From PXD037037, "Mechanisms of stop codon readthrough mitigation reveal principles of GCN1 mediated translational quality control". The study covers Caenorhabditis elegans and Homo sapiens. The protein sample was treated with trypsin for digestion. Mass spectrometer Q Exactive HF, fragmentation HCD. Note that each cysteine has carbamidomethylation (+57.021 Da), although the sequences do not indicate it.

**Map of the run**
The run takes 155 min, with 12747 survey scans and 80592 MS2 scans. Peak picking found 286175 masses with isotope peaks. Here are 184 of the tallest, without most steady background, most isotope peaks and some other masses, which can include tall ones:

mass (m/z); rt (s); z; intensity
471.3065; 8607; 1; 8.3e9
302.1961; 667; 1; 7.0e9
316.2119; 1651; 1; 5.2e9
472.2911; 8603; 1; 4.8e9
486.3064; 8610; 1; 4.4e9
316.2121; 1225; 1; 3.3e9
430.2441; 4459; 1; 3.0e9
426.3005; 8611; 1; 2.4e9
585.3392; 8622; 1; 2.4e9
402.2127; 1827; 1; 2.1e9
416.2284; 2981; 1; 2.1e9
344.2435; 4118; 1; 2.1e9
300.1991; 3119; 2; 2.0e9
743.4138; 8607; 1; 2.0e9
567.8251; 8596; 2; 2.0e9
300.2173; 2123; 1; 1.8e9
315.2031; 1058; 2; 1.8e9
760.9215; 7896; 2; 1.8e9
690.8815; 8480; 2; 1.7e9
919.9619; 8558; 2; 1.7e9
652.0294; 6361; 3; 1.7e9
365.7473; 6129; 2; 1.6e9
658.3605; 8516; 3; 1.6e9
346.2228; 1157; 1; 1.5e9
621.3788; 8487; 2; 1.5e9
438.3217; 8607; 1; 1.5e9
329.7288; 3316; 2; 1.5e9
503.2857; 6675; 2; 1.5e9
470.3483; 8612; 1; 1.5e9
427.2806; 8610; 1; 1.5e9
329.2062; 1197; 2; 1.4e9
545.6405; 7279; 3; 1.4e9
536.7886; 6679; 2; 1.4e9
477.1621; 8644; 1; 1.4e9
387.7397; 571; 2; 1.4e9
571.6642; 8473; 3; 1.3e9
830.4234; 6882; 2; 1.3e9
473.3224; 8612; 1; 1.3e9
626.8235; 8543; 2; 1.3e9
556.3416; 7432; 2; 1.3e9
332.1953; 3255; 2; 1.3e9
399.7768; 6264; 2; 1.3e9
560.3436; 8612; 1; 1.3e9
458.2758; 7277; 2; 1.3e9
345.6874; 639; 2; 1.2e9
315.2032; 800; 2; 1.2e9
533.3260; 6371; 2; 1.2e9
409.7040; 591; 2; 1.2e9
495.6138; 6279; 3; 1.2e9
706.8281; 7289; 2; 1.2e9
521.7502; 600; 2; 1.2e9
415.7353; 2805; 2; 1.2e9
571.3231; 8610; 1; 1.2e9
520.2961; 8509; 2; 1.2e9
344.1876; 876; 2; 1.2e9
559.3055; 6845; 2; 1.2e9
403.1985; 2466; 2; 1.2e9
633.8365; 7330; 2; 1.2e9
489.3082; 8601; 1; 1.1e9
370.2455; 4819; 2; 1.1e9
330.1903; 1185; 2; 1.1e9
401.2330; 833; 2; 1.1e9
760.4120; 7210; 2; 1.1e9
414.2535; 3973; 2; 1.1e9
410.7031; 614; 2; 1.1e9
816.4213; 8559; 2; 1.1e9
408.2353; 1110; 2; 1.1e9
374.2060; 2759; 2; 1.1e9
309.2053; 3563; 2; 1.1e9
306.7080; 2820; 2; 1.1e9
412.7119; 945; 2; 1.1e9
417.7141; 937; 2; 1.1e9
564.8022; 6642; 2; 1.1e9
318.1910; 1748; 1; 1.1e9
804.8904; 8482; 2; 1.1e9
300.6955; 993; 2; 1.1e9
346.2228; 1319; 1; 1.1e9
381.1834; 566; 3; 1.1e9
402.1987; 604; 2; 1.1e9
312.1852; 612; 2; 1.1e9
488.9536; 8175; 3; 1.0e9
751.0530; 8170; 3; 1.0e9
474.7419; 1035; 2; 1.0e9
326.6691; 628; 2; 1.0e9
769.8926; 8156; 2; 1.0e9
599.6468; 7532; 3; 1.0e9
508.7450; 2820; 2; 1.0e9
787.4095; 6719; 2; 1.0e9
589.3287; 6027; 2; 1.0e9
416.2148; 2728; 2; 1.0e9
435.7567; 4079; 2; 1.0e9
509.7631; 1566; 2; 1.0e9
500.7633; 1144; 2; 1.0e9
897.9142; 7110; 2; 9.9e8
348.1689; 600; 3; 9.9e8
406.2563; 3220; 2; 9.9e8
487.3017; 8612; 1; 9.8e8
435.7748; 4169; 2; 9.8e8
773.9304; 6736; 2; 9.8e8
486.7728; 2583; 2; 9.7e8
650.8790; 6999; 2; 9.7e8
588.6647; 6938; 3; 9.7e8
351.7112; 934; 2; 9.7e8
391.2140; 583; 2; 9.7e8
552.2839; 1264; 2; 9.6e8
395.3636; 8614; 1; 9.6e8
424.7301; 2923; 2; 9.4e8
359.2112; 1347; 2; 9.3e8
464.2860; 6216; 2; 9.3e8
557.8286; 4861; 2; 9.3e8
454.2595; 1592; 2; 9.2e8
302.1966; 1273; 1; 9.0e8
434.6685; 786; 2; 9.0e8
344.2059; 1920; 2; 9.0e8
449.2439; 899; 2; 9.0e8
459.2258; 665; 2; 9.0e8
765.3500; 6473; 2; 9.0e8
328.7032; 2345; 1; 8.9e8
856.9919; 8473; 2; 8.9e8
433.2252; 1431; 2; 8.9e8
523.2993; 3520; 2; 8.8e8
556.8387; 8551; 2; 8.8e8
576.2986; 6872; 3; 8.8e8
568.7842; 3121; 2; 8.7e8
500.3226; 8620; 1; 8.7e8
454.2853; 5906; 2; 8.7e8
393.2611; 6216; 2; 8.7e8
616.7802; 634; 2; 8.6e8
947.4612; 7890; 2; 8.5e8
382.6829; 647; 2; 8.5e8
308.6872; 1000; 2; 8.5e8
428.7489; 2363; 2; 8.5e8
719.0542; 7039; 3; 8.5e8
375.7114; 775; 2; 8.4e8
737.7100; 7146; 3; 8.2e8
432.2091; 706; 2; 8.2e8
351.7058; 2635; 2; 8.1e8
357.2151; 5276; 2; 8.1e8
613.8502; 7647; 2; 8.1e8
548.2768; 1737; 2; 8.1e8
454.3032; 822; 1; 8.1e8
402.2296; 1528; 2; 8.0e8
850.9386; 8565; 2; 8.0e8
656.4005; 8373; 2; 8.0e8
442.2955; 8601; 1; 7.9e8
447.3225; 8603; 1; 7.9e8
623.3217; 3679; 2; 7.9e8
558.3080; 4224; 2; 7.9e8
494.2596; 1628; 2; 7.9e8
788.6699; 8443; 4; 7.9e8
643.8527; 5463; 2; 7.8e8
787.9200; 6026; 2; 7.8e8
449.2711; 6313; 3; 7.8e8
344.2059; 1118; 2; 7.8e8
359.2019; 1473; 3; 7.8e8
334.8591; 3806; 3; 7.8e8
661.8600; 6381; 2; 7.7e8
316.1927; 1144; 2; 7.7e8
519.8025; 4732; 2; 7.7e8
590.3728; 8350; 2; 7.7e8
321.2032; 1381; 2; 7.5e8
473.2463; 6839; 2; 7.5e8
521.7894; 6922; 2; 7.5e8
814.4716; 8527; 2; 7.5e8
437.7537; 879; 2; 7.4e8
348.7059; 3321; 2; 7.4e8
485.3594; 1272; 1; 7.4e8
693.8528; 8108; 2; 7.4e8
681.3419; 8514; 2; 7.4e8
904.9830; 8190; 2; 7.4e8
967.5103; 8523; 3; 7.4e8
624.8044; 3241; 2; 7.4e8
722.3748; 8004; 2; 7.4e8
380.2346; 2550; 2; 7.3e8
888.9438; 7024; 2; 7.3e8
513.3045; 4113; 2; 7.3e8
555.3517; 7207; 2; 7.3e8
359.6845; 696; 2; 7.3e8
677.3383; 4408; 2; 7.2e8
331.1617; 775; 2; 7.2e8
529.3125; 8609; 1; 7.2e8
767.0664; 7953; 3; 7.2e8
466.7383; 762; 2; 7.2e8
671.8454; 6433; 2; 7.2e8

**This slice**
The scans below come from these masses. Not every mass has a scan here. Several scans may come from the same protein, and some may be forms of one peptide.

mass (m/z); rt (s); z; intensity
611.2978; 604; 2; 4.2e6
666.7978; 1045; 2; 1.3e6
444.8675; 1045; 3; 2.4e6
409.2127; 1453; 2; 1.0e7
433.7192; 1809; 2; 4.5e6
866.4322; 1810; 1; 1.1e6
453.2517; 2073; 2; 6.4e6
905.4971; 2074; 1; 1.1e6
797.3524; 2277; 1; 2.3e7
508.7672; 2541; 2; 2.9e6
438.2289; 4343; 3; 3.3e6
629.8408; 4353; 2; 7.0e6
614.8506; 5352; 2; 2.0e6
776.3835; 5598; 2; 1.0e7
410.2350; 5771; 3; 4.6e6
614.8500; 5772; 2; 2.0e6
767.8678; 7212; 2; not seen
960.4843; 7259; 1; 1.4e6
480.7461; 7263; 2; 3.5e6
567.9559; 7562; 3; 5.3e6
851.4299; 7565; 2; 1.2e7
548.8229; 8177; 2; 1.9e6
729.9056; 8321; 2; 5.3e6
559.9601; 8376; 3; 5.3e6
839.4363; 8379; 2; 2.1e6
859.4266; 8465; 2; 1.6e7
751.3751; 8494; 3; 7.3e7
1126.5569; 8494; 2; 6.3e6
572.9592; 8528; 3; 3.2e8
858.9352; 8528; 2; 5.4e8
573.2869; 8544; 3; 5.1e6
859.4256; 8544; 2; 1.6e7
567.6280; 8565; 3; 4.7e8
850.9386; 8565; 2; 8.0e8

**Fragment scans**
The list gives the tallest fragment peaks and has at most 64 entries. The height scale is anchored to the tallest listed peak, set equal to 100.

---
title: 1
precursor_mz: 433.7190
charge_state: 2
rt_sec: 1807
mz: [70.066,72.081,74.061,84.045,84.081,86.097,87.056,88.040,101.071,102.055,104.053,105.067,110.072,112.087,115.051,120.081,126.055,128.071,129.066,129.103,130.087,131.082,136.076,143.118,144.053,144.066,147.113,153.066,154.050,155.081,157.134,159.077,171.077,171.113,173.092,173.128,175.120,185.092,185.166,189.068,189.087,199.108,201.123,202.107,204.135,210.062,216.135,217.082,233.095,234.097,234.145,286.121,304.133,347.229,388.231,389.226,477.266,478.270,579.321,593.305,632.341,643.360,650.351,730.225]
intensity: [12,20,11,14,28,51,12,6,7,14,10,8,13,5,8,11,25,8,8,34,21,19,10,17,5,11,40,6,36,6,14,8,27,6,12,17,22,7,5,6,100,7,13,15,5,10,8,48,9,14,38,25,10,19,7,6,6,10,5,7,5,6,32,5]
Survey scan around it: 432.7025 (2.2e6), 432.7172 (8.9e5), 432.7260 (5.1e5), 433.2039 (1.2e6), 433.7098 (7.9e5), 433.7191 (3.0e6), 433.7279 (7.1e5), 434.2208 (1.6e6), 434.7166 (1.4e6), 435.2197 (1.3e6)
Potential peptides:
1) SEATMLSK (prob. 0.99)
Source protein: Nicalin (nra-2, A5JYX8)
Assignments: 147.113 -> y1, 234.145 -> y2, 347.229 -> y3, 478.270 -> y4, 579.321 -> y5, 650.351 -> y6, 217.082 -> b2, 129.103 -> y1-H2O, 130.087 -> y1-NH3, 216.135 -> y2-H2O, 632.341 -> y6-H2O, 189.087 -> a2, 286.121 -> int ATM-H2O, 304.133 -> int ATM, 74.061 -> imm T, 84.045 -> imm E-H2O, 84.081 -> imm K-NH3, 86.097 -> imm L/I, 102.055 -> imm E, 104.053 -> imm M

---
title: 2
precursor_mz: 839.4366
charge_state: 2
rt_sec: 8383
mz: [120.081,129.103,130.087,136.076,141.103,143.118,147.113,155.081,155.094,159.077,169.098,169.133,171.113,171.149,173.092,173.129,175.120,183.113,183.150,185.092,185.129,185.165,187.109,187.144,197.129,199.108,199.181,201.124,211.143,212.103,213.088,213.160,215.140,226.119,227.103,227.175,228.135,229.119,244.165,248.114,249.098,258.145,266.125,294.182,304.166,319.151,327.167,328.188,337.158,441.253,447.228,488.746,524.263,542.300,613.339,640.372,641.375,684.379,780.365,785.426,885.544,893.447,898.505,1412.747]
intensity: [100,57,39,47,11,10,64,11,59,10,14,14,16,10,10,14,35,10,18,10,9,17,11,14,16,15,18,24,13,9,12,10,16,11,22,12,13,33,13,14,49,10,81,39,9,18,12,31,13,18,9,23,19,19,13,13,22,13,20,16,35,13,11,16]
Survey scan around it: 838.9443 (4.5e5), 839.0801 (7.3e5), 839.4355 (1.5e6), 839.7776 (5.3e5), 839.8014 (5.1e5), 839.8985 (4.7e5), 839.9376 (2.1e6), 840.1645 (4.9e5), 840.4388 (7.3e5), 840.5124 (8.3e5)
Potential peptides:
1) HQAGSDALLTAATFFK (prob. 0.99)
Source protein: CCR4-NOT transcription complex subunit 7 (ccf-1, Q17345)
Assignments: 147.113 -> y1, 294.182 -> y2, 441.253 -> y3, 542.300 -> y4, 613.339 -> y5, 684.379 -> y6, 785.426 -> y7, 898.505 -> y8, 1412.747 -> y14, 266.125 -> b2, 337.158 -> b3, 780.365 -> b8, 893.447 -> b9, 447.228 -> b9++, 129.103 -> y1-H2O, 130.087 -> y1-NH3, 248.114 -> b2-H2O, 249.098 -> b2-NH3, 319.151 -> b3-H2O, 488.746 -> b10-H2O++, 524.263 -> b11-H2O++, 155.081 -> int TA-H2O, 173.092 -> int TA, 185.129 -> int AL, 187.144 -> int LT-CO, 197.129 -> int LT-H2O, 199.181 -> int LL-CO, 215.140 -> int LT, 227.175 -> int LL, 120.081 -> imm F

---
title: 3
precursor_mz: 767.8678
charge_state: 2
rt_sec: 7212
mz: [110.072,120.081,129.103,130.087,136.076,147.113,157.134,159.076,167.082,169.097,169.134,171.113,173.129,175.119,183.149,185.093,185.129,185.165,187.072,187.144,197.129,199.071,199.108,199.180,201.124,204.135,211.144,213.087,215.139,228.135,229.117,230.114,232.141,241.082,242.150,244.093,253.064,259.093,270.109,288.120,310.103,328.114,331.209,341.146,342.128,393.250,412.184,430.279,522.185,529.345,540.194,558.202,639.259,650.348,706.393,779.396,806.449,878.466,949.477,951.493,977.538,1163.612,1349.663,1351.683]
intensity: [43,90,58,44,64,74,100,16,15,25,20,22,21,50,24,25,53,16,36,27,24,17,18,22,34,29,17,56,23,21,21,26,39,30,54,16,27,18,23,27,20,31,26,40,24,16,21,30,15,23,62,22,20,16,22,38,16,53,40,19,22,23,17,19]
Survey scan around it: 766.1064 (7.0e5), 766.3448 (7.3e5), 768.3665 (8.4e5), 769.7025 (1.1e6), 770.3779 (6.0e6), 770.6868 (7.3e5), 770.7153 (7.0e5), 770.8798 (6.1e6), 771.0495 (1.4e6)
Potential peptides:
1) (-17.03)-QSEETVVEEQFVK (prob. 0.99)
Source protein: KH domain-containing protein akap-1 (akap-1, Q09285)
Assignments: 147.113 -> y1, 393.250 -> y3, 650.348 -> y5, 779.396 -> y6, 878.466 -> y7, 977.538 -> y8, 199.071 -> b2, 328.114 -> b3, 558.202 -> b5, 129.103 -> y1-H2O, 130.087 -> y1-NH3, 310.103 -> b3-H2O, 540.194 -> b5-H2O, 639.259 -> b6-H2O, 120.081 -> imm F

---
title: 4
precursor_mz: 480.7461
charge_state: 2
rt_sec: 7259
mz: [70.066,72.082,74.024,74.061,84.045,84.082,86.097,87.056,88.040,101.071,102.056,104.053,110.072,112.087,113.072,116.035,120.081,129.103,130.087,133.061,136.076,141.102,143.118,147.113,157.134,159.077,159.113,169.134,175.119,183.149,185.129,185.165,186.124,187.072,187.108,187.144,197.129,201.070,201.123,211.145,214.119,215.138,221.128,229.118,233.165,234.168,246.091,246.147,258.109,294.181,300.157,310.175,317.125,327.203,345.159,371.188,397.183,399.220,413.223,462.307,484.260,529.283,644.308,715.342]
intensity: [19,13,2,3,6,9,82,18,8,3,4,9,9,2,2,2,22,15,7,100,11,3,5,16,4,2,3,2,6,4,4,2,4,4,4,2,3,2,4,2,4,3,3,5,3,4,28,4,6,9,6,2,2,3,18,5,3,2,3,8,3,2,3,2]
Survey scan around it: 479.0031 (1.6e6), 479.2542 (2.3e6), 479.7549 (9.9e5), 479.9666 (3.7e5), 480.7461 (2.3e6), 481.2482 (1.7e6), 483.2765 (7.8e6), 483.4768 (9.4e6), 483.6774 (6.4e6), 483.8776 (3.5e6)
Potential peptides:
1) MNVLADALN (prob. 0.99)
Source protein: Ribosomal Protein, Small subunit (rps-15a, O17218)
Assignments: 133.061 -> y1, 246.147 -> y2, 246.091 -> b2, 345.159 -> b3, 529.283 -> b5, 644.308 -> b6, 715.342 -> b7, 116.035 -> y1-NH3, 229.118 -> y2-NH3, 300.157 -> y3-NH3, 157.134 -> int LA-CO, 159.077 -> int AD-CO, 185.129 -> int LA, 186.124 -> int NV-CO, 187.072 -> int AD, 214.119 -> int NV, 258.109 -> int ADA, 327.203 -> int NVL, 72.082 -> imm V, 86.097 -> imm L/I, 87.056 -> imm N, 88.040 -> imm D, 104.053 -> imm M

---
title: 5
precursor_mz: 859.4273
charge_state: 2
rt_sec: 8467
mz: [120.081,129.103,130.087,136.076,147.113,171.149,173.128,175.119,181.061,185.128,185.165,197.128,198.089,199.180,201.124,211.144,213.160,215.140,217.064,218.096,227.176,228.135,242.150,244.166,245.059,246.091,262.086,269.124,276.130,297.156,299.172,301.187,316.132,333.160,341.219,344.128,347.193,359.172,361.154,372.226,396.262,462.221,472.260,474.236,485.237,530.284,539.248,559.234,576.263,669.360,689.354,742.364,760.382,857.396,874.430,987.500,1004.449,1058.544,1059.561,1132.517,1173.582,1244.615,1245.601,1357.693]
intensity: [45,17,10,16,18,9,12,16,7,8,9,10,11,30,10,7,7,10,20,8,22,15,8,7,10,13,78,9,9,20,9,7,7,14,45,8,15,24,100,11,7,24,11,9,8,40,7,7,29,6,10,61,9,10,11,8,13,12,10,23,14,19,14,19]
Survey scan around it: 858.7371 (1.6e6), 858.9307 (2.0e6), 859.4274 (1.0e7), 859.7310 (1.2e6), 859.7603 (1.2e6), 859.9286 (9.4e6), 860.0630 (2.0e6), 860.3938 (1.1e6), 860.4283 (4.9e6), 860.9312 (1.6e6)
Potential peptides:
1) M(+15.99)NVLADALNAINN(+0.98)AEK (prob. 0.98)
Source protein: Ribosomal Protein, Small subunit (rps-15a, O17218)
Assignments: 147.113 -> y1, 347.193 -> y3, 462.221 -> y4, 576.263 -> y5, 689.354 -> y6, 760.382 -> y7, 874.430 -> y8, 987.500 -> y9, 1058.544 -> y10, 1173.582 -> y11, 1244.615 -> y12, 1357.693 -> y13, 262.086 -> b2, 361.154 -> b3, 474.236 -> b4, 129.103 -> y1-H2O, 130.087 -> y1-NH3, 559.234 -> y5-NH3, 742.364 -> y7-H2O, 857.396 -> y8-NH3, 198.089 -> b2-CH4SO, 245.059 -> b2-NH3, 297.156 -> b3-CH4SO, 344.128 -> b3-NH3, 333.160 -> a3, 185.128 -> int LA, 185.165 -> int VL-CO, 213.160 -> int VL, 228.135 -> int LN, 299.172 -> int ALN

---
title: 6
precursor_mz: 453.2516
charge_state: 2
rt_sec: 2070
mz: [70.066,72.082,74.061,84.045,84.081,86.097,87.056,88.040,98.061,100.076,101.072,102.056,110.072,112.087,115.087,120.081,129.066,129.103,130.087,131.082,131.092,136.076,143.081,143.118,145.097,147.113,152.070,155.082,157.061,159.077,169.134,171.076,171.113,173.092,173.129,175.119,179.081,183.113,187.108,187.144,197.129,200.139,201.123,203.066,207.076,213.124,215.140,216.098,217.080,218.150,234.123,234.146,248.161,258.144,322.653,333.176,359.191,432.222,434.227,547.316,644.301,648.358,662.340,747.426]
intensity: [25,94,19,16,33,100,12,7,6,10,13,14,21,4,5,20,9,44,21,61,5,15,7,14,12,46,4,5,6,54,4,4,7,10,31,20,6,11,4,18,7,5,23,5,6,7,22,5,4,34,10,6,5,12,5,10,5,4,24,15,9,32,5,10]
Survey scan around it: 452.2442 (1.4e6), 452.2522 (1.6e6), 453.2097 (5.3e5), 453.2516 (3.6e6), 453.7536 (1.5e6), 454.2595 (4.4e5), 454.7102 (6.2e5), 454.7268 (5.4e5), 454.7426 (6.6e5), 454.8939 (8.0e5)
Potential peptides:
1) SAVTITDAK (prob. 0.99)
Source protein: Nicalin (nra-2, A5JYX8)
Assignments: 147.113 -> y1, 218.150 -> y2, 333.176 -> y3, 434.227 -> y4, 547.316 -> y5, 648.358 -> y6, 747.426 -> y7, 159.077 -> b2, 258.144 -> b3, 359.191 -> b4, 129.103 -> y1-H2O, 130.087 -> y1-NH3, 200.139 -> y2-H2O, 201.123 -> y2-NH3, 131.082 -> a2, 143.118 -> int AV-CO, 171.113 -> int AV, 187.144 -> int TI-CO, 197.129 -> int TI-H2O, 215.140 -> int TI, 72.082 -> imm V, 74.061 -> imm T, 84.081 -> imm K-NH3, 86.097 -> imm L/I, 88.040 -> imm D, 131.092 -> y1-NH3 iso1

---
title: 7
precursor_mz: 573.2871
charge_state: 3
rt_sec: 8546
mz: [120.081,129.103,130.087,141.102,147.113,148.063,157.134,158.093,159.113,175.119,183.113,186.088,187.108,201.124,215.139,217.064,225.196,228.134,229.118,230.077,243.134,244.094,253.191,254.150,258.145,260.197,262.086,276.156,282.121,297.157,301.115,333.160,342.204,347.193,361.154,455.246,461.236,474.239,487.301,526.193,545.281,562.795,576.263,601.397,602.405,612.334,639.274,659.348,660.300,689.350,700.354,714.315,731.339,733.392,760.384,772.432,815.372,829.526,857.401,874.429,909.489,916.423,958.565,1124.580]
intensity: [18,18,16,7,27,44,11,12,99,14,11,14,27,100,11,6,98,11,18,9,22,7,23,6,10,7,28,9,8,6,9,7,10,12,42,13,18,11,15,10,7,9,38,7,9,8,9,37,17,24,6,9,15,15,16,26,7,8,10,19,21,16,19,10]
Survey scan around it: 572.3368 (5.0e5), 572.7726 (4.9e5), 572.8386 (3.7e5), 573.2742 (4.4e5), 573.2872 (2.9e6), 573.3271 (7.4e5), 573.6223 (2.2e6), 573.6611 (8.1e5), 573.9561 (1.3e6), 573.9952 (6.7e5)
The same neutral mass as scan 5, at another charge. A modification may sit on another residue here, which would move the fragments between the two sites. Shared peaks include that scan's b3, b4, y1, y3, y5, y6, y7 and y8.
Potential peptides:
1) M(+15.99)NVLADALNAIN(+0.98)NAEK (prob. 0.95)
Source protein: Ribosomal Protein, Small subunit (rps-15a, O17218)
Assignments: 147.113 -> y1, 276.156 -> y2, 347.193 -> y3, 461.236 -> y4, 576.263 -> y5, 689.350 -> y6, 760.384 -> y7, 874.429 -> y8, 262.086 -> b2, 361.154 -> b3, 474.239 -> b4, 545.281 -> b5, 660.300 -> b6, 731.339 -> b7, 129.103 -> y1-H2O, 130.087 -> y1-NH3, 258.145 -> y2-H2O, 857.401 -> y8-NH3, 297.157 -> b3-CH4SO, 714.315 -> b7-NH3, 1124.580 -> b11-H2O, 333.160 -> a3, 301.115 -> int N(+0.98)NA

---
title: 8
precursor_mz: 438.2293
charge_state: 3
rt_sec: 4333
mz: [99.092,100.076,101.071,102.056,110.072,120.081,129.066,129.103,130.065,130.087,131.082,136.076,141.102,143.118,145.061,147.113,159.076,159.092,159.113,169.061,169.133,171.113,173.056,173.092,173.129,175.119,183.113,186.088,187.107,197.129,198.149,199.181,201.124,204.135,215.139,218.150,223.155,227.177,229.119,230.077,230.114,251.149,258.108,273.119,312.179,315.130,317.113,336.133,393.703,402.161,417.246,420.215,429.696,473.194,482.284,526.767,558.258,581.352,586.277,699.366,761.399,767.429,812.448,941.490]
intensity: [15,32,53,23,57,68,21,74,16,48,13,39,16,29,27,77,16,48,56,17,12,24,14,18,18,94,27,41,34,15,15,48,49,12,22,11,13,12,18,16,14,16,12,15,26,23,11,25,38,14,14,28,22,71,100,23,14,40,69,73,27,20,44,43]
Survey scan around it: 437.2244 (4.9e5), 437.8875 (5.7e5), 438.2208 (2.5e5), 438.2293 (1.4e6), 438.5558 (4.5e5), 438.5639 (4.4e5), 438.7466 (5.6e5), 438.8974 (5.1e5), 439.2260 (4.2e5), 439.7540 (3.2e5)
Potential peptides:
1) VSGQELLIHCR(+0.98) (prob. 0.85)
Source protein: Heat shock protein Hsp-12.2 (hsp-12.2, P34328)
Assignments: 336.133 -> y2, 473.194 -> y3, 586.277 -> y4, 699.366 -> y5, 812.448 -> y6, 941.490 -> y7, 187.107 -> b2, 159.076 -> y1-NH3, 526.767 -> y8-NH3++, 159.113 -> a2, 273.119 -> int SGQ, 315.130 -> int GQE, 402.161 -> int SGQE, 101.071 -> imm Q, 102.056 -> imm E, 110.072 -> imm H

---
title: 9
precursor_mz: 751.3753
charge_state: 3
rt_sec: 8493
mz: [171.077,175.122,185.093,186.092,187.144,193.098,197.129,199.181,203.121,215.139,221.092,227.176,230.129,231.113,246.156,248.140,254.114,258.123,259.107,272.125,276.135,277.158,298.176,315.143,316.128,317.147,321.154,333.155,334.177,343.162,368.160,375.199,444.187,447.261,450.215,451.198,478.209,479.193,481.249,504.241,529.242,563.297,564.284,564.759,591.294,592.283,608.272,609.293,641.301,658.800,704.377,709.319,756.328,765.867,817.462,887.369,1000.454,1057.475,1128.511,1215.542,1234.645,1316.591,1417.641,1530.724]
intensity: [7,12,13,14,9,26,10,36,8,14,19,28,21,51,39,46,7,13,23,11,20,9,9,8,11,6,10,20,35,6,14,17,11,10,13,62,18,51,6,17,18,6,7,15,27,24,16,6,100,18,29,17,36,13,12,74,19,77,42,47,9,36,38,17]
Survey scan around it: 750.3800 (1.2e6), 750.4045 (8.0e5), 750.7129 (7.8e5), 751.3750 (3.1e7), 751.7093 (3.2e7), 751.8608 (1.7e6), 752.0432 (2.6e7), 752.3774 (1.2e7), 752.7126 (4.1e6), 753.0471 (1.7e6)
Potential peptides:
1) QFGYLILTTSAGIMDHEEAR (prob. 0.99)
Source protein: Ribosomal Protein, Small subunit (rps-15a, O17218)
Assignments: 175.122 -> y1, 246.156 -> y2, 375.199 -> y3, 504.241 -> y4, 641.301 -> y5, 321.154 -> y5++, 756.328 -> y6, 887.369 -> y7, 444.187 -> y7++, 1000.454 -> y8, 1057.475 -> y9, 529.242 -> y9++, 1128.511 -> y10, 564.759 -> y10++, 1215.542 -> y11, 608.272 -> y11++, 1316.591 -> y12, 658.800 -> y12++, 1417.641 -> y13, 709.319 -> y13++, 1530.724 -> y14, 765.867 -> y14++, 276.135 -> b2, 333.155 -> b3, 258.123 -> b2-H2O, 259.107 -> b2-NH3, 315.143 -> b3-H2O, 316.128 -> b3-NH3, 478.209 -> b4-H2O, 479.193 -> b4-NH3, 591.294 -> b5-H2O, 592.283 -> b5-NH3, 704.377 -> b6-H2O, 817.462 -> b7-H2O, 1234.645 -> b12-H2O, 248.140 -> a2, 187.144 -> int LT-CO, 193.098 -> int GY-CO, 197.129 -> int LT-H2O, 199.181 -> int LI-CO, 215.139 -> int LT, 221.092 -> int GY, 227.176 -> int LI, 317.147 -> int TSAG, 334.177 -> int GYL, 368.160 -> int FGY, 447.261 -> int GYLI

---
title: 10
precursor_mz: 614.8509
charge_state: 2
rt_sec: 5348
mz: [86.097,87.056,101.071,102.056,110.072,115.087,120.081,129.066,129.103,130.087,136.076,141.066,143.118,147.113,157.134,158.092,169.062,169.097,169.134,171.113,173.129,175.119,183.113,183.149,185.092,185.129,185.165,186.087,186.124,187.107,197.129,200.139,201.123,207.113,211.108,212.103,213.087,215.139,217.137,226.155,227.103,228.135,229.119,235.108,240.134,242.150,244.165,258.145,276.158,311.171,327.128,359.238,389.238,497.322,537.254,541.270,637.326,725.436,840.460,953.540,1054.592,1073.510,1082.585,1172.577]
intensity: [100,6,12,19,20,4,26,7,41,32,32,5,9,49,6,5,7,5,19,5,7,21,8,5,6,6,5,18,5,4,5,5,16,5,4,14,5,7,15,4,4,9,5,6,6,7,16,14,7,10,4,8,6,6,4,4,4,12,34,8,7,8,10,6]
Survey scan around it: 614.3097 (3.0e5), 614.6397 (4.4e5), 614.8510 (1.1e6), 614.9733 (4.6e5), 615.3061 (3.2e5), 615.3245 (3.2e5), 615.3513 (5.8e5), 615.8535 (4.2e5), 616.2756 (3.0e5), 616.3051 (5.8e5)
Potential peptides:
1) LNIRLN(+0.98)DLEK (prob. 0.95)
Source protein: Ribosomal Protein, Small subunit (rps-15a, O17218)
Assignments: 147.113 -> y1, 276.158 -> y2, 389.238 -> y3, 228.135 -> b2, 497.322 -> b4, 725.436 -> b6, 840.460 -> b7, 953.540 -> b8, 1082.585 -> b9, 129.103 -> y1-H2O, 130.087 -> y1-NH3, 258.145 -> y2-H2O, 211.108 -> b2-NH3, 200.139 -> a2, 1054.592 -> a9, 86.097 -> imm L/I, 87.056 -> imm N, 102.056 -> imm E

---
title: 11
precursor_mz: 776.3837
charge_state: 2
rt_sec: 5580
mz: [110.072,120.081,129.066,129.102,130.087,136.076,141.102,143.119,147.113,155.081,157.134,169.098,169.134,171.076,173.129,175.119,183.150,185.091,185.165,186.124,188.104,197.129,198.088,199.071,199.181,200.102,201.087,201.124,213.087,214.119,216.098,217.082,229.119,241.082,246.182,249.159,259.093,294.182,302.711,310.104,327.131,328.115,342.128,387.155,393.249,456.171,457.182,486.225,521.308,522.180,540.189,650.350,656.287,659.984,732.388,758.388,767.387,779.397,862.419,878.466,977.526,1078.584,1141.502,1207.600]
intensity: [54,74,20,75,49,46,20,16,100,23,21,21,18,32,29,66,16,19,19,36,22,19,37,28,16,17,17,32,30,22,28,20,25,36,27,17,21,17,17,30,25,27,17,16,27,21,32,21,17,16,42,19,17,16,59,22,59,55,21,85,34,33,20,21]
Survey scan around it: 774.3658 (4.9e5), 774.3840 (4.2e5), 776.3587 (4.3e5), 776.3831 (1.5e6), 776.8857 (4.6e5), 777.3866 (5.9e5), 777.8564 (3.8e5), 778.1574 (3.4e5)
Compared with scan 3, this peptide measures about 17.03 Da heavier. The peaks in common include that scan's y1, y3, y5, y6, y7 and y8. Shifted by that mass: that scan's b2 to 216.098.
Potential peptides:
1) QSEETVVEEQFVK (prob. 0.99)
Source protein: KH domain-containing protein akap-1 (akap-1, Q09285)
Assignments: 147.113 -> y1, 246.182 -> y2, 393.249 -> y3, 521.308 -> y4, 650.350 -> y5, 779.397 -> y6, 878.466 -> y7, 977.526 -> y8, 1078.584 -> y9, 1207.600 -> y10, 216.098 -> b2, 129.102 -> y1-H2O, 130.087 -> y1-NH3, 198.088 -> b2-H2O, 199.071 -> b2-NH3, 327.131 -> b3-H2O, 328.115 -> b3-NH3, 456.171 -> b4-H2O, 656.287 -> b6-H2O, 1141.502 -> b10-H2O, 188.104 -> a2, 767.387 -> prec-H2O++, 173.129 -> int TV-CO, 201.124 -> int TV, 217.082 -> int SE, 229.119 -> int VE, 241.082 -> int EE-H2O, 259.093 -> int EE, 387.155 -> int EEQ, 120.081 -> imm F

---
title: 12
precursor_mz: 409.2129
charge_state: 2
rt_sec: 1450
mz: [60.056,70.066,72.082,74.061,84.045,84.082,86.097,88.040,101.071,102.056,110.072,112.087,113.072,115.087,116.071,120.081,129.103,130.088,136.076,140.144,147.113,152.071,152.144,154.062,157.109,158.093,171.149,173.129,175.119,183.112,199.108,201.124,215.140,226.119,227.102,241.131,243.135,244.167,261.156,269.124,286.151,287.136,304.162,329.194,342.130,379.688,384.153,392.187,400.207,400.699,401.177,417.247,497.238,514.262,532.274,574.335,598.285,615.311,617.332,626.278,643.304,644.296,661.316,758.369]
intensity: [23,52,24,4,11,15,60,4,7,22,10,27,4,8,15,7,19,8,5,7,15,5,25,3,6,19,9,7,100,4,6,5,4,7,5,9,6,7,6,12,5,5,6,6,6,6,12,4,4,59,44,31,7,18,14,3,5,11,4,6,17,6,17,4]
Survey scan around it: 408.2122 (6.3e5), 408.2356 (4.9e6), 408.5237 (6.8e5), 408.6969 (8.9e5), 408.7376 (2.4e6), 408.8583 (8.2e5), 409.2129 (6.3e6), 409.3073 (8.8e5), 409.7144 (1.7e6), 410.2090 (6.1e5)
Potential peptides:
1) REDGVNK (prob. 0.98)
Source protein: BTB domain-containing protein (C40A11.2, Q9TZA7)
Assignments: 147.113 -> y1, 261.156 -> y2, 417.247 -> y4, 532.274 -> y5, 661.316 -> y6, 286.151 -> b2, 401.177 -> b3, 129.103 -> y1-H2O, 130.088 -> y1-NH3, 514.262 -> y5-H2O, 643.304 -> y6-H2O, 269.124 -> b2-NH3, 384.153 -> b3-NH3, 400.207 -> prec-H2O++, 400.699 -> prec-NH3++, 72.082 -> imm V, 84.045 -> imm E-H2O, 84.082 -> imm K-NH3, 88.040 -> imm D, 102.056 -> imm E, 112.087 -> imm R-NH3

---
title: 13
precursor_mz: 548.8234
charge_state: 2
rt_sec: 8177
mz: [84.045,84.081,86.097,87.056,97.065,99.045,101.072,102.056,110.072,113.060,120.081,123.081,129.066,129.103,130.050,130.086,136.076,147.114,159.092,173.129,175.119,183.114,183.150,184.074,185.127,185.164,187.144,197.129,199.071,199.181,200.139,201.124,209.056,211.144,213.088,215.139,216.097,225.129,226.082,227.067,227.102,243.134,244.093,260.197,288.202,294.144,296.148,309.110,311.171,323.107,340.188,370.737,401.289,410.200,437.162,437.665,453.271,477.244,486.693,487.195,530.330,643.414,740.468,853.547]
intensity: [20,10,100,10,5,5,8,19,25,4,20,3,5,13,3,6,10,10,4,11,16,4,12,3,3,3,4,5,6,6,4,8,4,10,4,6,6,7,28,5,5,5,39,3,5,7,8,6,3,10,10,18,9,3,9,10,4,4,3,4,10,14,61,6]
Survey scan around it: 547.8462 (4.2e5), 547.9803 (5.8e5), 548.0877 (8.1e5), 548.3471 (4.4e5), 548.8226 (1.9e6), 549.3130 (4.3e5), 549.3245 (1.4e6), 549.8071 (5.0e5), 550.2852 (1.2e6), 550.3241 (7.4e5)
Potential peptides:
1) ENLPLELLR (prob. 0.99)
Source protein: Uncharacterized protein C06E1.9 (C06E1.9, P34304)
Assignments: 175.119 -> y1, 288.202 -> y2, 401.289 -> y3, 530.330 -> y4, 643.414 -> y5, 740.468 -> y6, 370.737 -> y6++, 853.547 -> y7, 244.093 -> b2, 226.082 -> b2-H2O, 227.067 -> b2-NH3, 102.056 -> a1, 216.097 -> a2, 183.150 -> int LP-CO, 211.144 -> int LP, 215.139 -> int LE-CO, 243.134 -> int LE, 340.188 -> int PLE, 453.271 -> int LPLE, 84.045 -> imm E-H2O, 86.097 -> imm L/I, 87.056 -> imm N

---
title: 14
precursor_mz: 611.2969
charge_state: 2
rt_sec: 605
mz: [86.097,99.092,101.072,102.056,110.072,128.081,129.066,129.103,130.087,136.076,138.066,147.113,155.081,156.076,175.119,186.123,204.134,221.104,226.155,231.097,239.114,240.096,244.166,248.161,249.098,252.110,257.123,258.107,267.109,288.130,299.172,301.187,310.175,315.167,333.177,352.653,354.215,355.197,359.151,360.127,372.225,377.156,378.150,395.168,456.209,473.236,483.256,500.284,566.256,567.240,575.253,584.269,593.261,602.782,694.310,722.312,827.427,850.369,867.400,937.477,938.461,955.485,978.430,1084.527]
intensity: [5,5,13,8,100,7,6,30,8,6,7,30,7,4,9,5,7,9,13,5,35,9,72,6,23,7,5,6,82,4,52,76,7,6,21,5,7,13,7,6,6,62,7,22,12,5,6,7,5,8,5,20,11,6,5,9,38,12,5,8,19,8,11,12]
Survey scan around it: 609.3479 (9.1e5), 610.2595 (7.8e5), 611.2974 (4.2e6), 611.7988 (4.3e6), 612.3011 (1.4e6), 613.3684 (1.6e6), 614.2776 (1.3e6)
Potential peptides:
1) HEQPTEQQPK (prob. 0.99)
Source protein: Energy transducer TonB (CELE_ZK546.4, Q23522)
Assignments: 147.113 -> y1, 244.166 -> y2, 372.225 -> y3, 500.284 -> y4, 315.167 -> y5++, 827.427 -> y7, 955.485 -> y8, 1084.527 -> y9, 267.109 -> b2, 395.168 -> b3, 722.312 -> b6, 850.369 -> b7, 978.430 -> b8, 129.103 -> y1-H2O, 130.087 -> y1-NH3, 226.155 -> y2-H2O, 354.215 -> y3-H2O, 355.197 -> y3-NH3, 483.256 -> y4-NH3, 937.477 -> y8-H2O, 938.461 -> y8-NH3, 249.098 -> b2-H2O, 377.156 -> b3-H2O, 575.253 -> b5-H2O, 288.130 -> b5-H2O++, 352.653 -> b6-H2O++, 239.114 -> a2, 602.782 -> prec-NH3++, 231.097 -> int TE, 240.096 -> int EQ-H2O, 257.123 -> int QQ, 258.107 -> int EQ, 456.209 -> int EQPT, 584.269 -> int PTEQQ, 101.072 -> imm Q, 102.056 -> imm E, 110.072 -> imm H

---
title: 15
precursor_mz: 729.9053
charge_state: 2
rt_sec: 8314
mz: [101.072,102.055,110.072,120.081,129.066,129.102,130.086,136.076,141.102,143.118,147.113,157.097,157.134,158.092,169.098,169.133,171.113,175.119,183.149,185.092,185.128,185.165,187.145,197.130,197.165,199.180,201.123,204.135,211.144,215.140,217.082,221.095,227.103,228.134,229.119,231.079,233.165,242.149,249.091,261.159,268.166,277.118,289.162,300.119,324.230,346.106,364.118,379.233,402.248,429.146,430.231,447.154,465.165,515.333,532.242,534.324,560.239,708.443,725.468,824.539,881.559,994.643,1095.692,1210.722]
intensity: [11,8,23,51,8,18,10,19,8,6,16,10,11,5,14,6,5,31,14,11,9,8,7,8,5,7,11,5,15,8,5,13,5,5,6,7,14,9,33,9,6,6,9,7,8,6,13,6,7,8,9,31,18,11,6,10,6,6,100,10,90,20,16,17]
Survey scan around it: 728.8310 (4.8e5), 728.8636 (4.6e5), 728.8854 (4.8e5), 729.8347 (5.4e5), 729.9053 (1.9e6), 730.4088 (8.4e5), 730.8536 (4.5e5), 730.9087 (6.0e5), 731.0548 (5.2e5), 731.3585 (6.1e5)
Potential peptides:
1) M(+15.99)TDTIGVPILLNR (prob. 0.99)
Source protein: Asparagine--tRNA ligase, cytoplasmic (nars-1, Q19722)
Assignments: 175.119 -> y1, 289.162 -> y2, 402.248 -> y3, 515.333 -> y4, 725.468 -> y6, 824.539 -> y7, 881.559 -> y8, 994.643 -> y9, 1095.692 -> y10, 1210.722 -> y11, 249.091 -> b2, 364.118 -> b3, 465.165 -> b4, 158.092 -> y1-NH3, 708.443 -> y6-NH3, 185.092 -> b2-CH4SO, 231.079 -> b2-H2O, 300.119 -> b3-CH4SO, 346.106 -> b3-H2O, 447.154 -> b4-H2O, 560.239 -> b5-H2O, 221.095 -> a2, 129.102 -> int GV-CO, 143.118 -> int IG-CO, 157.097 -> int GV, 169.133 -> int VP-CO, 171.113 -> int IG, 183.149 -> int PI-CO, 187.145 -> int TI-CO, 197.130 -> int VP, 211.144 -> int PI, 215.140 -> int TI, 217.082 -> int TD, 228.134 -> int LN, 324.230 -> int PIL

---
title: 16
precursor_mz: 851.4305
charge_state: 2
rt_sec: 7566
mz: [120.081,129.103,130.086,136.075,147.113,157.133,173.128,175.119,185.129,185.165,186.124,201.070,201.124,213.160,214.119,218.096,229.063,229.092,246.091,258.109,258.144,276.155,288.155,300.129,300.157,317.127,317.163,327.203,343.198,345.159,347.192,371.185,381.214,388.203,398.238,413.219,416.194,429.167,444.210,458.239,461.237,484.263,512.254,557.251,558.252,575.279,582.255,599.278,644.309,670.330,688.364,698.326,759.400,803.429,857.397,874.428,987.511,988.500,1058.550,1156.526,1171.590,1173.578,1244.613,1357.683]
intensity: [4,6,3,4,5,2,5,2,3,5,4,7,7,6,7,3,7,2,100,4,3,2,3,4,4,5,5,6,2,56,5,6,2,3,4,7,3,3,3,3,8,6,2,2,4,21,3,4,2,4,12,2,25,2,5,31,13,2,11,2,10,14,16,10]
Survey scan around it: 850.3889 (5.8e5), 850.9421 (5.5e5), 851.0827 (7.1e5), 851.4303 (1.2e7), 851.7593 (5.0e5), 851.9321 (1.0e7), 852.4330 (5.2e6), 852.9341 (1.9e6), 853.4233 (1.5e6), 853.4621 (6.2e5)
Compared with scan 7, the neutral mass is about 15.99 Da lighter. Recurring here: scan 7's y1, y2, y3, y4 and y8. Shifted by that mass: scan 7's b2 to 246.091, b3 to 345.159, b4 to 458.239, b6 to 644.309.
Potential peptides:
1) MNVLADALN(+0.98)AINNAEK (prob. 0.99)
Source protein: Ribosomal Protein, Small subunit (rps-15a, O17218)
Assignments: 147.113 -> y1, 276.155 -> y2, 347.192 -> y3, 461.237 -> y4, 575.279 -> y5, 688.364 -> y6, 759.400 -> y7, 874.428 -> y8, 987.511 -> y9, 1058.550 -> y10, 1173.578 -> y11, 1244.613 -> y12, 1357.683 -> y13, 246.091 -> b2, 345.159 -> b3, 458.239 -> b4, 644.309 -> b6, 129.103 -> y1-H2O, 130.086 -> y1-NH3, 258.144 -> y2-H2O, 444.210 -> y4-NH3, 558.252 -> y5-NH3, 857.397 -> y8-NH3, 229.063 -> b2-NH3, 512.254 -> b5-NH3, 698.326 -> b7-NH3, 218.096 -> a2, 317.163 -> a3, 157.133 -> int LA-CO, 185.129 -> int LA, 185.165 -> int VL-CO, 186.124 -> int NV-CO, 213.160 -> int VL, 214.119 -> int NV, 229.092 -> int NN, 258.109 -> int ADA, 300.129 -> int NNA, 300.157 -> int LAD, 327.203 -> int NVL, 398.238 -> int NVLA

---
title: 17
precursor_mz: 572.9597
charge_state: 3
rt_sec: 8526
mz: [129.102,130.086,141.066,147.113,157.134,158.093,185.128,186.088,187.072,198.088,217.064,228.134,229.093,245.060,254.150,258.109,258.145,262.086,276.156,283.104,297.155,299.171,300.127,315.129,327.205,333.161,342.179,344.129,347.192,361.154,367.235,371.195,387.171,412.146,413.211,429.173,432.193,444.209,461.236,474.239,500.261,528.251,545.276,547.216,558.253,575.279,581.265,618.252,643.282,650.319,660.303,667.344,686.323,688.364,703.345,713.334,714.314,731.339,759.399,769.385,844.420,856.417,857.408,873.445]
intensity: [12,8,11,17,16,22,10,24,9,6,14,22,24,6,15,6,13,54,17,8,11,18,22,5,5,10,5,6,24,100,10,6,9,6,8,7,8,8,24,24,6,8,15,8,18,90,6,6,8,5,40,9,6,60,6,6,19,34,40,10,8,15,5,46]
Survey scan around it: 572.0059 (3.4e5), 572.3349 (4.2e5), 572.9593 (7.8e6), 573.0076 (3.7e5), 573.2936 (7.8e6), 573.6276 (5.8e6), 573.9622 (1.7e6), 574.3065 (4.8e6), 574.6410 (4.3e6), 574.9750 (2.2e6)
Compared with scan 7, this peptide measures about 0.98 Da lighter. The peaks in common include that scan's b4, b5, b6, b7, y1, y2, y3 and y4. Shifted by that mass: that scan's y5 to 575.279, y6 to 688.364, y7 to 759.399, y8 to 873.445.
Potential peptides:
1) M(+15.99)NVLADALNAINNAEK (prob. 0.99)
Source protein: Ribosomal Protein, Small subunit (rps-15a, O17218)
Assignments: 147.113 -> y1, 276.156 -> y2, 347.192 -> y3, 461.236 -> y4, 575.279 -> y5, 688.364 -> y6, 759.399 -> y7, 873.445 -> y8, 262.086 -> b2, 361.154 -> b3, 474.239 -> b4, 545.276 -> b5, 660.303 -> b6, 731.339 -> b7, 844.420 -> b8, 129.102 -> y1-H2O, 130.086 -> y1-NH3, 258.145 -> y2-H2O, 444.209 -> y4-NH3, 558.253 -> y5-NH3, 371.195 -> y7-H2O++, 856.417 -> y8-NH3, 198.088 -> b2-CH4SO, 245.060 -> b2-NH3, 297.155 -> b3-CH4SO, 344.129 -> b3-NH3, 528.251 -> b5-NH3, 643.282 -> b6-NH3, 667.344 -> b7-CH4SO, 713.334 -> b7-H2O, 714.314 -> b7-NH3, 333.161 -> a3, 703.345 -> a7, 157.134 -> int LA-CO, 158.093 -> int NA-CO, 185.128 -> int LA, 186.088 -> int NA, 187.072 -> int AD, 228.134 -> int LN, 229.093 -> int NN, 258.109 -> int ADA, 299.171 -> int ALN, 315.129 -> int NAE, 327.205 -> int NVL, 342.179 -> int INN, 413.211 -> int NAIN, 429.173 -> int NNAE

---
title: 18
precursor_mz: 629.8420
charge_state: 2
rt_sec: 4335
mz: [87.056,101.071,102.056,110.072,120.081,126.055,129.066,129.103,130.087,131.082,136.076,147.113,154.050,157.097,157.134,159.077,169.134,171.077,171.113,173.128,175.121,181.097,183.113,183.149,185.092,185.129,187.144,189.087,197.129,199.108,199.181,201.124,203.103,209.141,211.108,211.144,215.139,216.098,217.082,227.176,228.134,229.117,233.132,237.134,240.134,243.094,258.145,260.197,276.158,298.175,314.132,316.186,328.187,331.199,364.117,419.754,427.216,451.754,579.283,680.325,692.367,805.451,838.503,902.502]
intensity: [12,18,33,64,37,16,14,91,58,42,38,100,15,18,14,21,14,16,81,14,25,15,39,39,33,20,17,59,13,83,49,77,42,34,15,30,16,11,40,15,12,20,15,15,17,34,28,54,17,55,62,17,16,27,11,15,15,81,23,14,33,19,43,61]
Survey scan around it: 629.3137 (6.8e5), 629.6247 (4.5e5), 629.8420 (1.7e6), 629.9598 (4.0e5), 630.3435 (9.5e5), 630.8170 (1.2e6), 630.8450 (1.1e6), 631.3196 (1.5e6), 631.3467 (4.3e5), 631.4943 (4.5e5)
Potential peptides:
1) SAPTPLLTM(+15.99)PSK (prob. 0.99)
Source protein: KH domain-containing protein akap-1 (akap-1, Q09285)
Assignments: 147.113 -> y1, 331.199 -> y3, 579.283 -> y5, 692.367 -> y6, 805.451 -> y7, 902.502 -> y8, 451.754 -> y8++, 159.077 -> b2, 129.103 -> y1-H2O, 130.087 -> y1-NH3, 838.503 -> y8-CH4SO, 419.754 -> y8-CH4SO++, 131.082 -> a2, 228.134 -> a3

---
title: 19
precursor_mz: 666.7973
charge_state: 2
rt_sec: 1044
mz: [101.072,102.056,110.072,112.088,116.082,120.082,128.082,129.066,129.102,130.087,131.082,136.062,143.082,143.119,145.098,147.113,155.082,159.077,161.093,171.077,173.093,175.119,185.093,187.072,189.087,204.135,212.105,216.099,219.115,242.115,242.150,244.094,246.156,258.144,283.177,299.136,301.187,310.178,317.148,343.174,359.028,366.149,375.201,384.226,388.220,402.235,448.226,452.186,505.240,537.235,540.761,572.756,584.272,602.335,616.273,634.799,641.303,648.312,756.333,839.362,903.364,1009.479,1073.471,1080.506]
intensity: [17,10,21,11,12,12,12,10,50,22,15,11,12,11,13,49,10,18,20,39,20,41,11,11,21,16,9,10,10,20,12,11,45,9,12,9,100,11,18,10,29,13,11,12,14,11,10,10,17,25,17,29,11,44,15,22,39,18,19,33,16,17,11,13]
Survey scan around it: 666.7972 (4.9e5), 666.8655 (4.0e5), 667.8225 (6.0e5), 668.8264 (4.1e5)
Against scan 9, the neutral mass is about 919.52 Da lighter. The peaks in common include that scan's y1, y2, y3, y5 and y6.
Potential peptides:
1) TSAGIM(+15.99)DHEEAR (prob. 0.99)
Source protein: Ribosomal Protein, Small subunit (rps-15a, O17218)
Assignments: 175.119 -> y1, 246.156 -> y2, 375.201 -> y3, 641.303 -> y5, 756.333 -> y6, 903.364 -> y7, 452.186 -> y7++, 1073.471 -> y9, 537.235 -> y9++, 572.756 -> y10++, 616.273 -> y11++, 189.087 -> b2, 317.148 -> b4, 839.362 -> y7-CH4SO, 505.240 -> y9-CH4SO++, 1080.506 -> y10-CH4SO, 540.761 -> y10-CH4SO++, 584.272 -> y11-CH4SO++, 171.077 -> b2-H2O, 242.115 -> b3-H2O, 299.136 -> b4-H2O, 161.093 -> a2, 634.799 -> prec-CH4SO++, 216.099 -> int SAG, 242.150 -> int AGI, 102.056 -> imm E, 110.072 -> imm H, 112.088 -> imm R-NH3

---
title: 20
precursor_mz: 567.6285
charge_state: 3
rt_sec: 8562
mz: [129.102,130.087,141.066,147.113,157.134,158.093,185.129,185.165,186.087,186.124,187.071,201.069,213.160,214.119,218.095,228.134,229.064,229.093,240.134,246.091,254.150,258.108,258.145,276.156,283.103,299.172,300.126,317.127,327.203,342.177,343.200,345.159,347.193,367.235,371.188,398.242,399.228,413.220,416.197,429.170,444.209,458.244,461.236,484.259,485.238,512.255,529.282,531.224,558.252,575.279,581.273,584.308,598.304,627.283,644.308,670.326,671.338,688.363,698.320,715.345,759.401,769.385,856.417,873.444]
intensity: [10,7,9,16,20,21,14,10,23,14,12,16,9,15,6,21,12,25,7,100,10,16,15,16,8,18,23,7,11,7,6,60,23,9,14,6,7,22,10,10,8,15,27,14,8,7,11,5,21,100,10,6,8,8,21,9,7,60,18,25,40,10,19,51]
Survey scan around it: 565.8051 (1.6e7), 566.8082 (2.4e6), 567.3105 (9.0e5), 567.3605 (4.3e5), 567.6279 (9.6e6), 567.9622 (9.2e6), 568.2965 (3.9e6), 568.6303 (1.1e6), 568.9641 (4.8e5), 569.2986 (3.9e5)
Compared with scan 16, this peptide measures about 0.98 Da lighter. Shared peaks include scan 16's b6, y1, y2, y3, y4, y5, y6 and y7. Shifted by that mass: that scan's y8 to 873.444.
Potential peptides:
1) MNVLADALNAINNAEK (prob. 0.99)
Source protein: Ribosomal Protein, Small subunit (rps-15a, O17218)
Assignments: 147.113 -> y1, 276.156 -> y2, 347.193 -> y3, 461.236 -> y4, 575.279 -> y5, 688.363 -> y6, 759.401 -> y7, 873.444 -> y8, 246.091 -> b2, 345.159 -> b3, 458.244 -> b4, 529.282 -> b5, 644.308 -> b6, 715.345 -> b7, 129.102 -> y1-H2O, 130.087 -> y1-NH3, 258.145 -> y2-H2O, 444.209 -> y4-NH3, 558.252 -> y5-NH3, 671.338 -> y6-NH3, 856.417 -> y8-NH3, 229.064 -> b2-NH3, 512.255 -> b5-NH3, 627.283 -> b6-NH3, 698.320 -> b7-NH3, 218.095 -> a2, 157.134 -> int LA-CO, 158.093 -> int NA-CO, 185.129 -> int LA, 185.165 -> int VL-CO, 186.087 -> int NA, 186.124 -> int NV-CO, 187.071 -> int AD, 213.160 -> int VL, 214.119 -> int NV, 228.134 -> int LN, 229.093 -> int NN, 258.108 -> int ADA, 299.172 -> int ALN, 327.203 -> int NVL, 342.177 -> int INN, 398.242 -> int NVLA

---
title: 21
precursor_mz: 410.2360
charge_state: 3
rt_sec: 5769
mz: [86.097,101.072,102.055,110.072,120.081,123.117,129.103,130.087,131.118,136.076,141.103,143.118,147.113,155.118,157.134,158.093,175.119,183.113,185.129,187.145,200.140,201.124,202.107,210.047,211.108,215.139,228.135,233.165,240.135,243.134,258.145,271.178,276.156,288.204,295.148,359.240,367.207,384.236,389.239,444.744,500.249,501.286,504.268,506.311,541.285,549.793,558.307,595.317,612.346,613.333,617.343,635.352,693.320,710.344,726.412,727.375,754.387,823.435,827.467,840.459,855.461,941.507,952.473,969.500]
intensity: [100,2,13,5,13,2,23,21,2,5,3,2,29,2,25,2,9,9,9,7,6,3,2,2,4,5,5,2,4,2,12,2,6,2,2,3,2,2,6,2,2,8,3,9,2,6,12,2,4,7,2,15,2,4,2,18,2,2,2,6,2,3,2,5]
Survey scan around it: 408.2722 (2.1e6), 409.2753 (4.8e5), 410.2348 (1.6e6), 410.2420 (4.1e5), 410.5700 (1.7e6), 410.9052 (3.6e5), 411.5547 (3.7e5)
The same neutral mass as scan 10, at another charge, but 7 min later. Shared peaks include that scan's b2, b7, y1, y2 and y3.
Potential peptides:
1) LNIRLN(+0.98)DLEK (prob. 0.90)
Source protein: Ribosomal Protein, Small subunit (rps-15a, O17218)
Assignments: 147.113 -> y1, 276.156 -> y2, 389.239 -> y3, 504.268 -> y4, 444.744 -> y7++, 501.286 -> y8++, 558.307 -> y9++, 228.135 -> b2, 840.459 -> b7, 129.103 -> y1-H2O, 130.087 -> y1-NH3, 258.145 -> y2-H2O, 549.793 -> y9-NH3++, 211.108 -> b2-NH3, 823.435 -> b7-NH3, 200.140 -> a2, 215.139 -> int LE-CO, 243.134 -> int LE, 384.236 -> int NIR, 500.249 -> int RLN(+0.98)D, 86.097 -> imm L/I, 102.055 -> imm E

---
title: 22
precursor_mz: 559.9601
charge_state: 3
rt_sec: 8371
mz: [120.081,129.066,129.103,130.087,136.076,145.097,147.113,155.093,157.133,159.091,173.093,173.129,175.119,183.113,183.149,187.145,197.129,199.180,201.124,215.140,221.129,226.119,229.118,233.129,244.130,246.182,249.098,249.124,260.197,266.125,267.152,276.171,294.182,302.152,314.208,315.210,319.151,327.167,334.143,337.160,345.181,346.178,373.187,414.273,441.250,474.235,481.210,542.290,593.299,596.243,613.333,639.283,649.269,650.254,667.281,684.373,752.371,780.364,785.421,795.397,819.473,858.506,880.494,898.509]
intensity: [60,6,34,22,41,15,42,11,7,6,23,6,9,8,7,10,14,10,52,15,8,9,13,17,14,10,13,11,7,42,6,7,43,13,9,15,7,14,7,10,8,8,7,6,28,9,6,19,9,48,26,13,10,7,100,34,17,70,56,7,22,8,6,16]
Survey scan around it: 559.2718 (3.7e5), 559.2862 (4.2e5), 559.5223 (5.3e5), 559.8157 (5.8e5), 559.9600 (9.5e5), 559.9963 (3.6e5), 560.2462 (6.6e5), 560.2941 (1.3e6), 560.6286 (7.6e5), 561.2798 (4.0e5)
The same neutral mass as scan 2, at another charge and at about the same time. The peaks in common include that scan's b8, y1, y2, y3, y5, y6, y7 and y8.
Potential peptides:
1) HQAGSDALLTAATFFK (prob. 0.99)
Source protein: CCR4-NOT transcription complex subunit 7 (ccf-1, Q17345)
Assignments: 147.113 -> y1, 294.182 -> y2, 441.250 -> y3, 221.129 -> y3++, 613.333 -> y5, 684.373 -> y6, 785.421 -> y7, 898.509 -> y8, 266.125 -> b2, 337.160 -> b3, 596.243 -> b6, 667.281 -> b7, 334.143 -> b7++, 780.364 -> b8, 129.103 -> y1-H2O, 130.087 -> y1-NH3, 276.171 -> y2-H2O, 880.494 -> y8-H2O, 249.098 -> b2-NH3, 319.151 -> b3-H2O, 649.269 -> b7-H2O, 650.254 -> b7-NH3, 639.283 -> a7, 752.371 -> a8, 129.066 -> int AG, 145.097 -> int TA-CO, 173.093 -> int TA, 187.145 -> int LT-CO, 197.129 -> int LT-H2O, 215.140 -> int LT, 226.119 -> int TAA-H2O, 244.130 -> int TAA, 249.124 -> int TF, 120.081 -> imm F

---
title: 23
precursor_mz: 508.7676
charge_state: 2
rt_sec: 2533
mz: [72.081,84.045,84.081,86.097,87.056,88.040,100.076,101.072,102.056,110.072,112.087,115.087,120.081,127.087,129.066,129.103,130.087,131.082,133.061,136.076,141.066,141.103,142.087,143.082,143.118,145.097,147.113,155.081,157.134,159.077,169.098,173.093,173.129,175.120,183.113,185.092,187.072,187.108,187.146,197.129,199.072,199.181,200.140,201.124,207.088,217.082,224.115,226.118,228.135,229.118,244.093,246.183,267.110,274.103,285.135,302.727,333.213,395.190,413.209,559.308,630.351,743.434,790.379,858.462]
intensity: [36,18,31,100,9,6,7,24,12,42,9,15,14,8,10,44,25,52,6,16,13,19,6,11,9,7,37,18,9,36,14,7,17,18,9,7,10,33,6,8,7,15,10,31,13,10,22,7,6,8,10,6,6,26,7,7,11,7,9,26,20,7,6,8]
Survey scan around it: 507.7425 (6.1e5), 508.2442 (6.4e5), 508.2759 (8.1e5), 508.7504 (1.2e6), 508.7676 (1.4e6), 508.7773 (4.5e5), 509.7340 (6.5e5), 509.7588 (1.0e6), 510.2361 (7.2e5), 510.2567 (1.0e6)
Potential peptides:
1) SADIAPESVK (prob. 0.99)
Source protein: Energy transducer TonB (CELE_ZK546.4, Q23522)
Assignments: 147.113 -> y1, 246.183 -> y2, 333.213 -> y3, 559.308 -> y5, 630.351 -> y6, 743.434 -> y7, 858.462 -> y8, 159.077 -> b2, 274.103 -> b3, 129.103 -> y1-H2O, 130.087 -> y1-NH3, 141.066 -> b2-H2O, 131.082 -> a2, 72.081 -> imm V, 84.045 -> imm E-H2O, 84.081 -> imm K-NH3, 86.097 -> imm L/I, 88.040 -> imm D, 102.056 -> imm E

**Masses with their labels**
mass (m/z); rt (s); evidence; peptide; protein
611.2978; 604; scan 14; HEQPTEQQPK; Energy transducer TonB (Q23522)
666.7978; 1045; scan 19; TSAGIM(+15.99)DHEEAR; rps-15a
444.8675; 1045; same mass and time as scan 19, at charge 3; TSAGIM(+15.99)DHEEAR; rps-15a
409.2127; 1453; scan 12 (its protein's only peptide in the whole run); REDGVNK; C40A11.2 (rests on one peptide)
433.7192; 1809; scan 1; SEATMLSK; nra-2
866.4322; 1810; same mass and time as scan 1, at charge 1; SEATMLSK; nra-2
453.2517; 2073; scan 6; SAVTITDAK; nra-2
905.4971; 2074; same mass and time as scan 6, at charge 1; SAVTITDAK; nra-2
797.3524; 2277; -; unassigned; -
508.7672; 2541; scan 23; SADIAPESVK; Energy transducer TonB (Q23522)
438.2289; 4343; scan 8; VSGQELLIHCR(+0.98); hsp-12.2
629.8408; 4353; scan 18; SAPTPLLTM(+15.99)PSK; akap-1
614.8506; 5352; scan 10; LNIRLN(+0.98)DLEK; rps-15a
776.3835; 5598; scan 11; QSEETVVEEQFVK; akap-1
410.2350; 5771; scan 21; LNIRLN(+0.98)DLEK; rps-15a
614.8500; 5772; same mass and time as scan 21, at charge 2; LNIRLN(+0.98)DLEK; rps-15a
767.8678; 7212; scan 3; (-17.03)-QSEETVVEEQFVK; akap-1
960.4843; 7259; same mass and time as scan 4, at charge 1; MNVLADALN; rps-15a
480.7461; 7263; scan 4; MNVLADALN; rps-15a
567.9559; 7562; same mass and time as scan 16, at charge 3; MNVLADALN(+0.98)AINNAEK; rps-15a
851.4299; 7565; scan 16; MNVLADALN(+0.98)AINNAEK; rps-15a
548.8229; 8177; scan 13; ENLPLELLR; C06E1.9
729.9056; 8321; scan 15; M(+15.99)TDTIGVPILLNR; nars-1
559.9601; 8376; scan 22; HQAGSDALLTAATFFK; ccf-1
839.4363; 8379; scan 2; HQAGSDALLTAATFFK; ccf-1
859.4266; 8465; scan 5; M(+15.99)NVLADALNAINN(+0.98)AEK; rps-15a
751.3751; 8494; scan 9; QFGYLILTTSAGIMDHEEAR; rps-15a
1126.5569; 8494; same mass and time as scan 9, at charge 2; QFGYLILTTSAGIMDHEEAR; rps-15a
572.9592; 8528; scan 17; M(+15.99)NVLADALNAINNAEK; rps-15a
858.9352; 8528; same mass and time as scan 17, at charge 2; M(+15.99)NVLADALNAINNAEK; rps-15a
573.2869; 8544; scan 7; M(+15.99)NVLADALNAIN(+0.98)NAEK; rps-15a
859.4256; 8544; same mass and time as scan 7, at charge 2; M(+15.99)NVLADALNAIN(+0.98)NAEK; rps-15a
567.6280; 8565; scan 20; MNVLADALNAINNAEK; rps-15a
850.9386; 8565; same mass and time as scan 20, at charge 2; MNVLADALNAINNAEK; rps-15a

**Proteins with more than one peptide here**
- Scans 1 and 6: 2 peptides of Nicalin (nra-2, A5JYX8). These scans cover residues 443-450 and 498-506 of its 563 residues.
- Scans 3, 11 and 18: 2 peptides of KH domain-containing protein akap-1 (akap-1, Q09285). These scans cover residues 289-301 and 309-320 of its 867 residues.
- Scans 4, 5, 7, 9, 10, 16, 17, 19, 20 and 21: 5 peptides of Ribosomal Protein, Small subunit (rps-15a, O17218). These scans cover residues 4-19, 79-88 and 98-117 of its 130 residues.
- Scans 14 and 23: 2 peptides of Energy transducer TonB (CELE_ZK546.4, Q23522). These scans cover residues 77-86 and 94-103 of its 151 residues.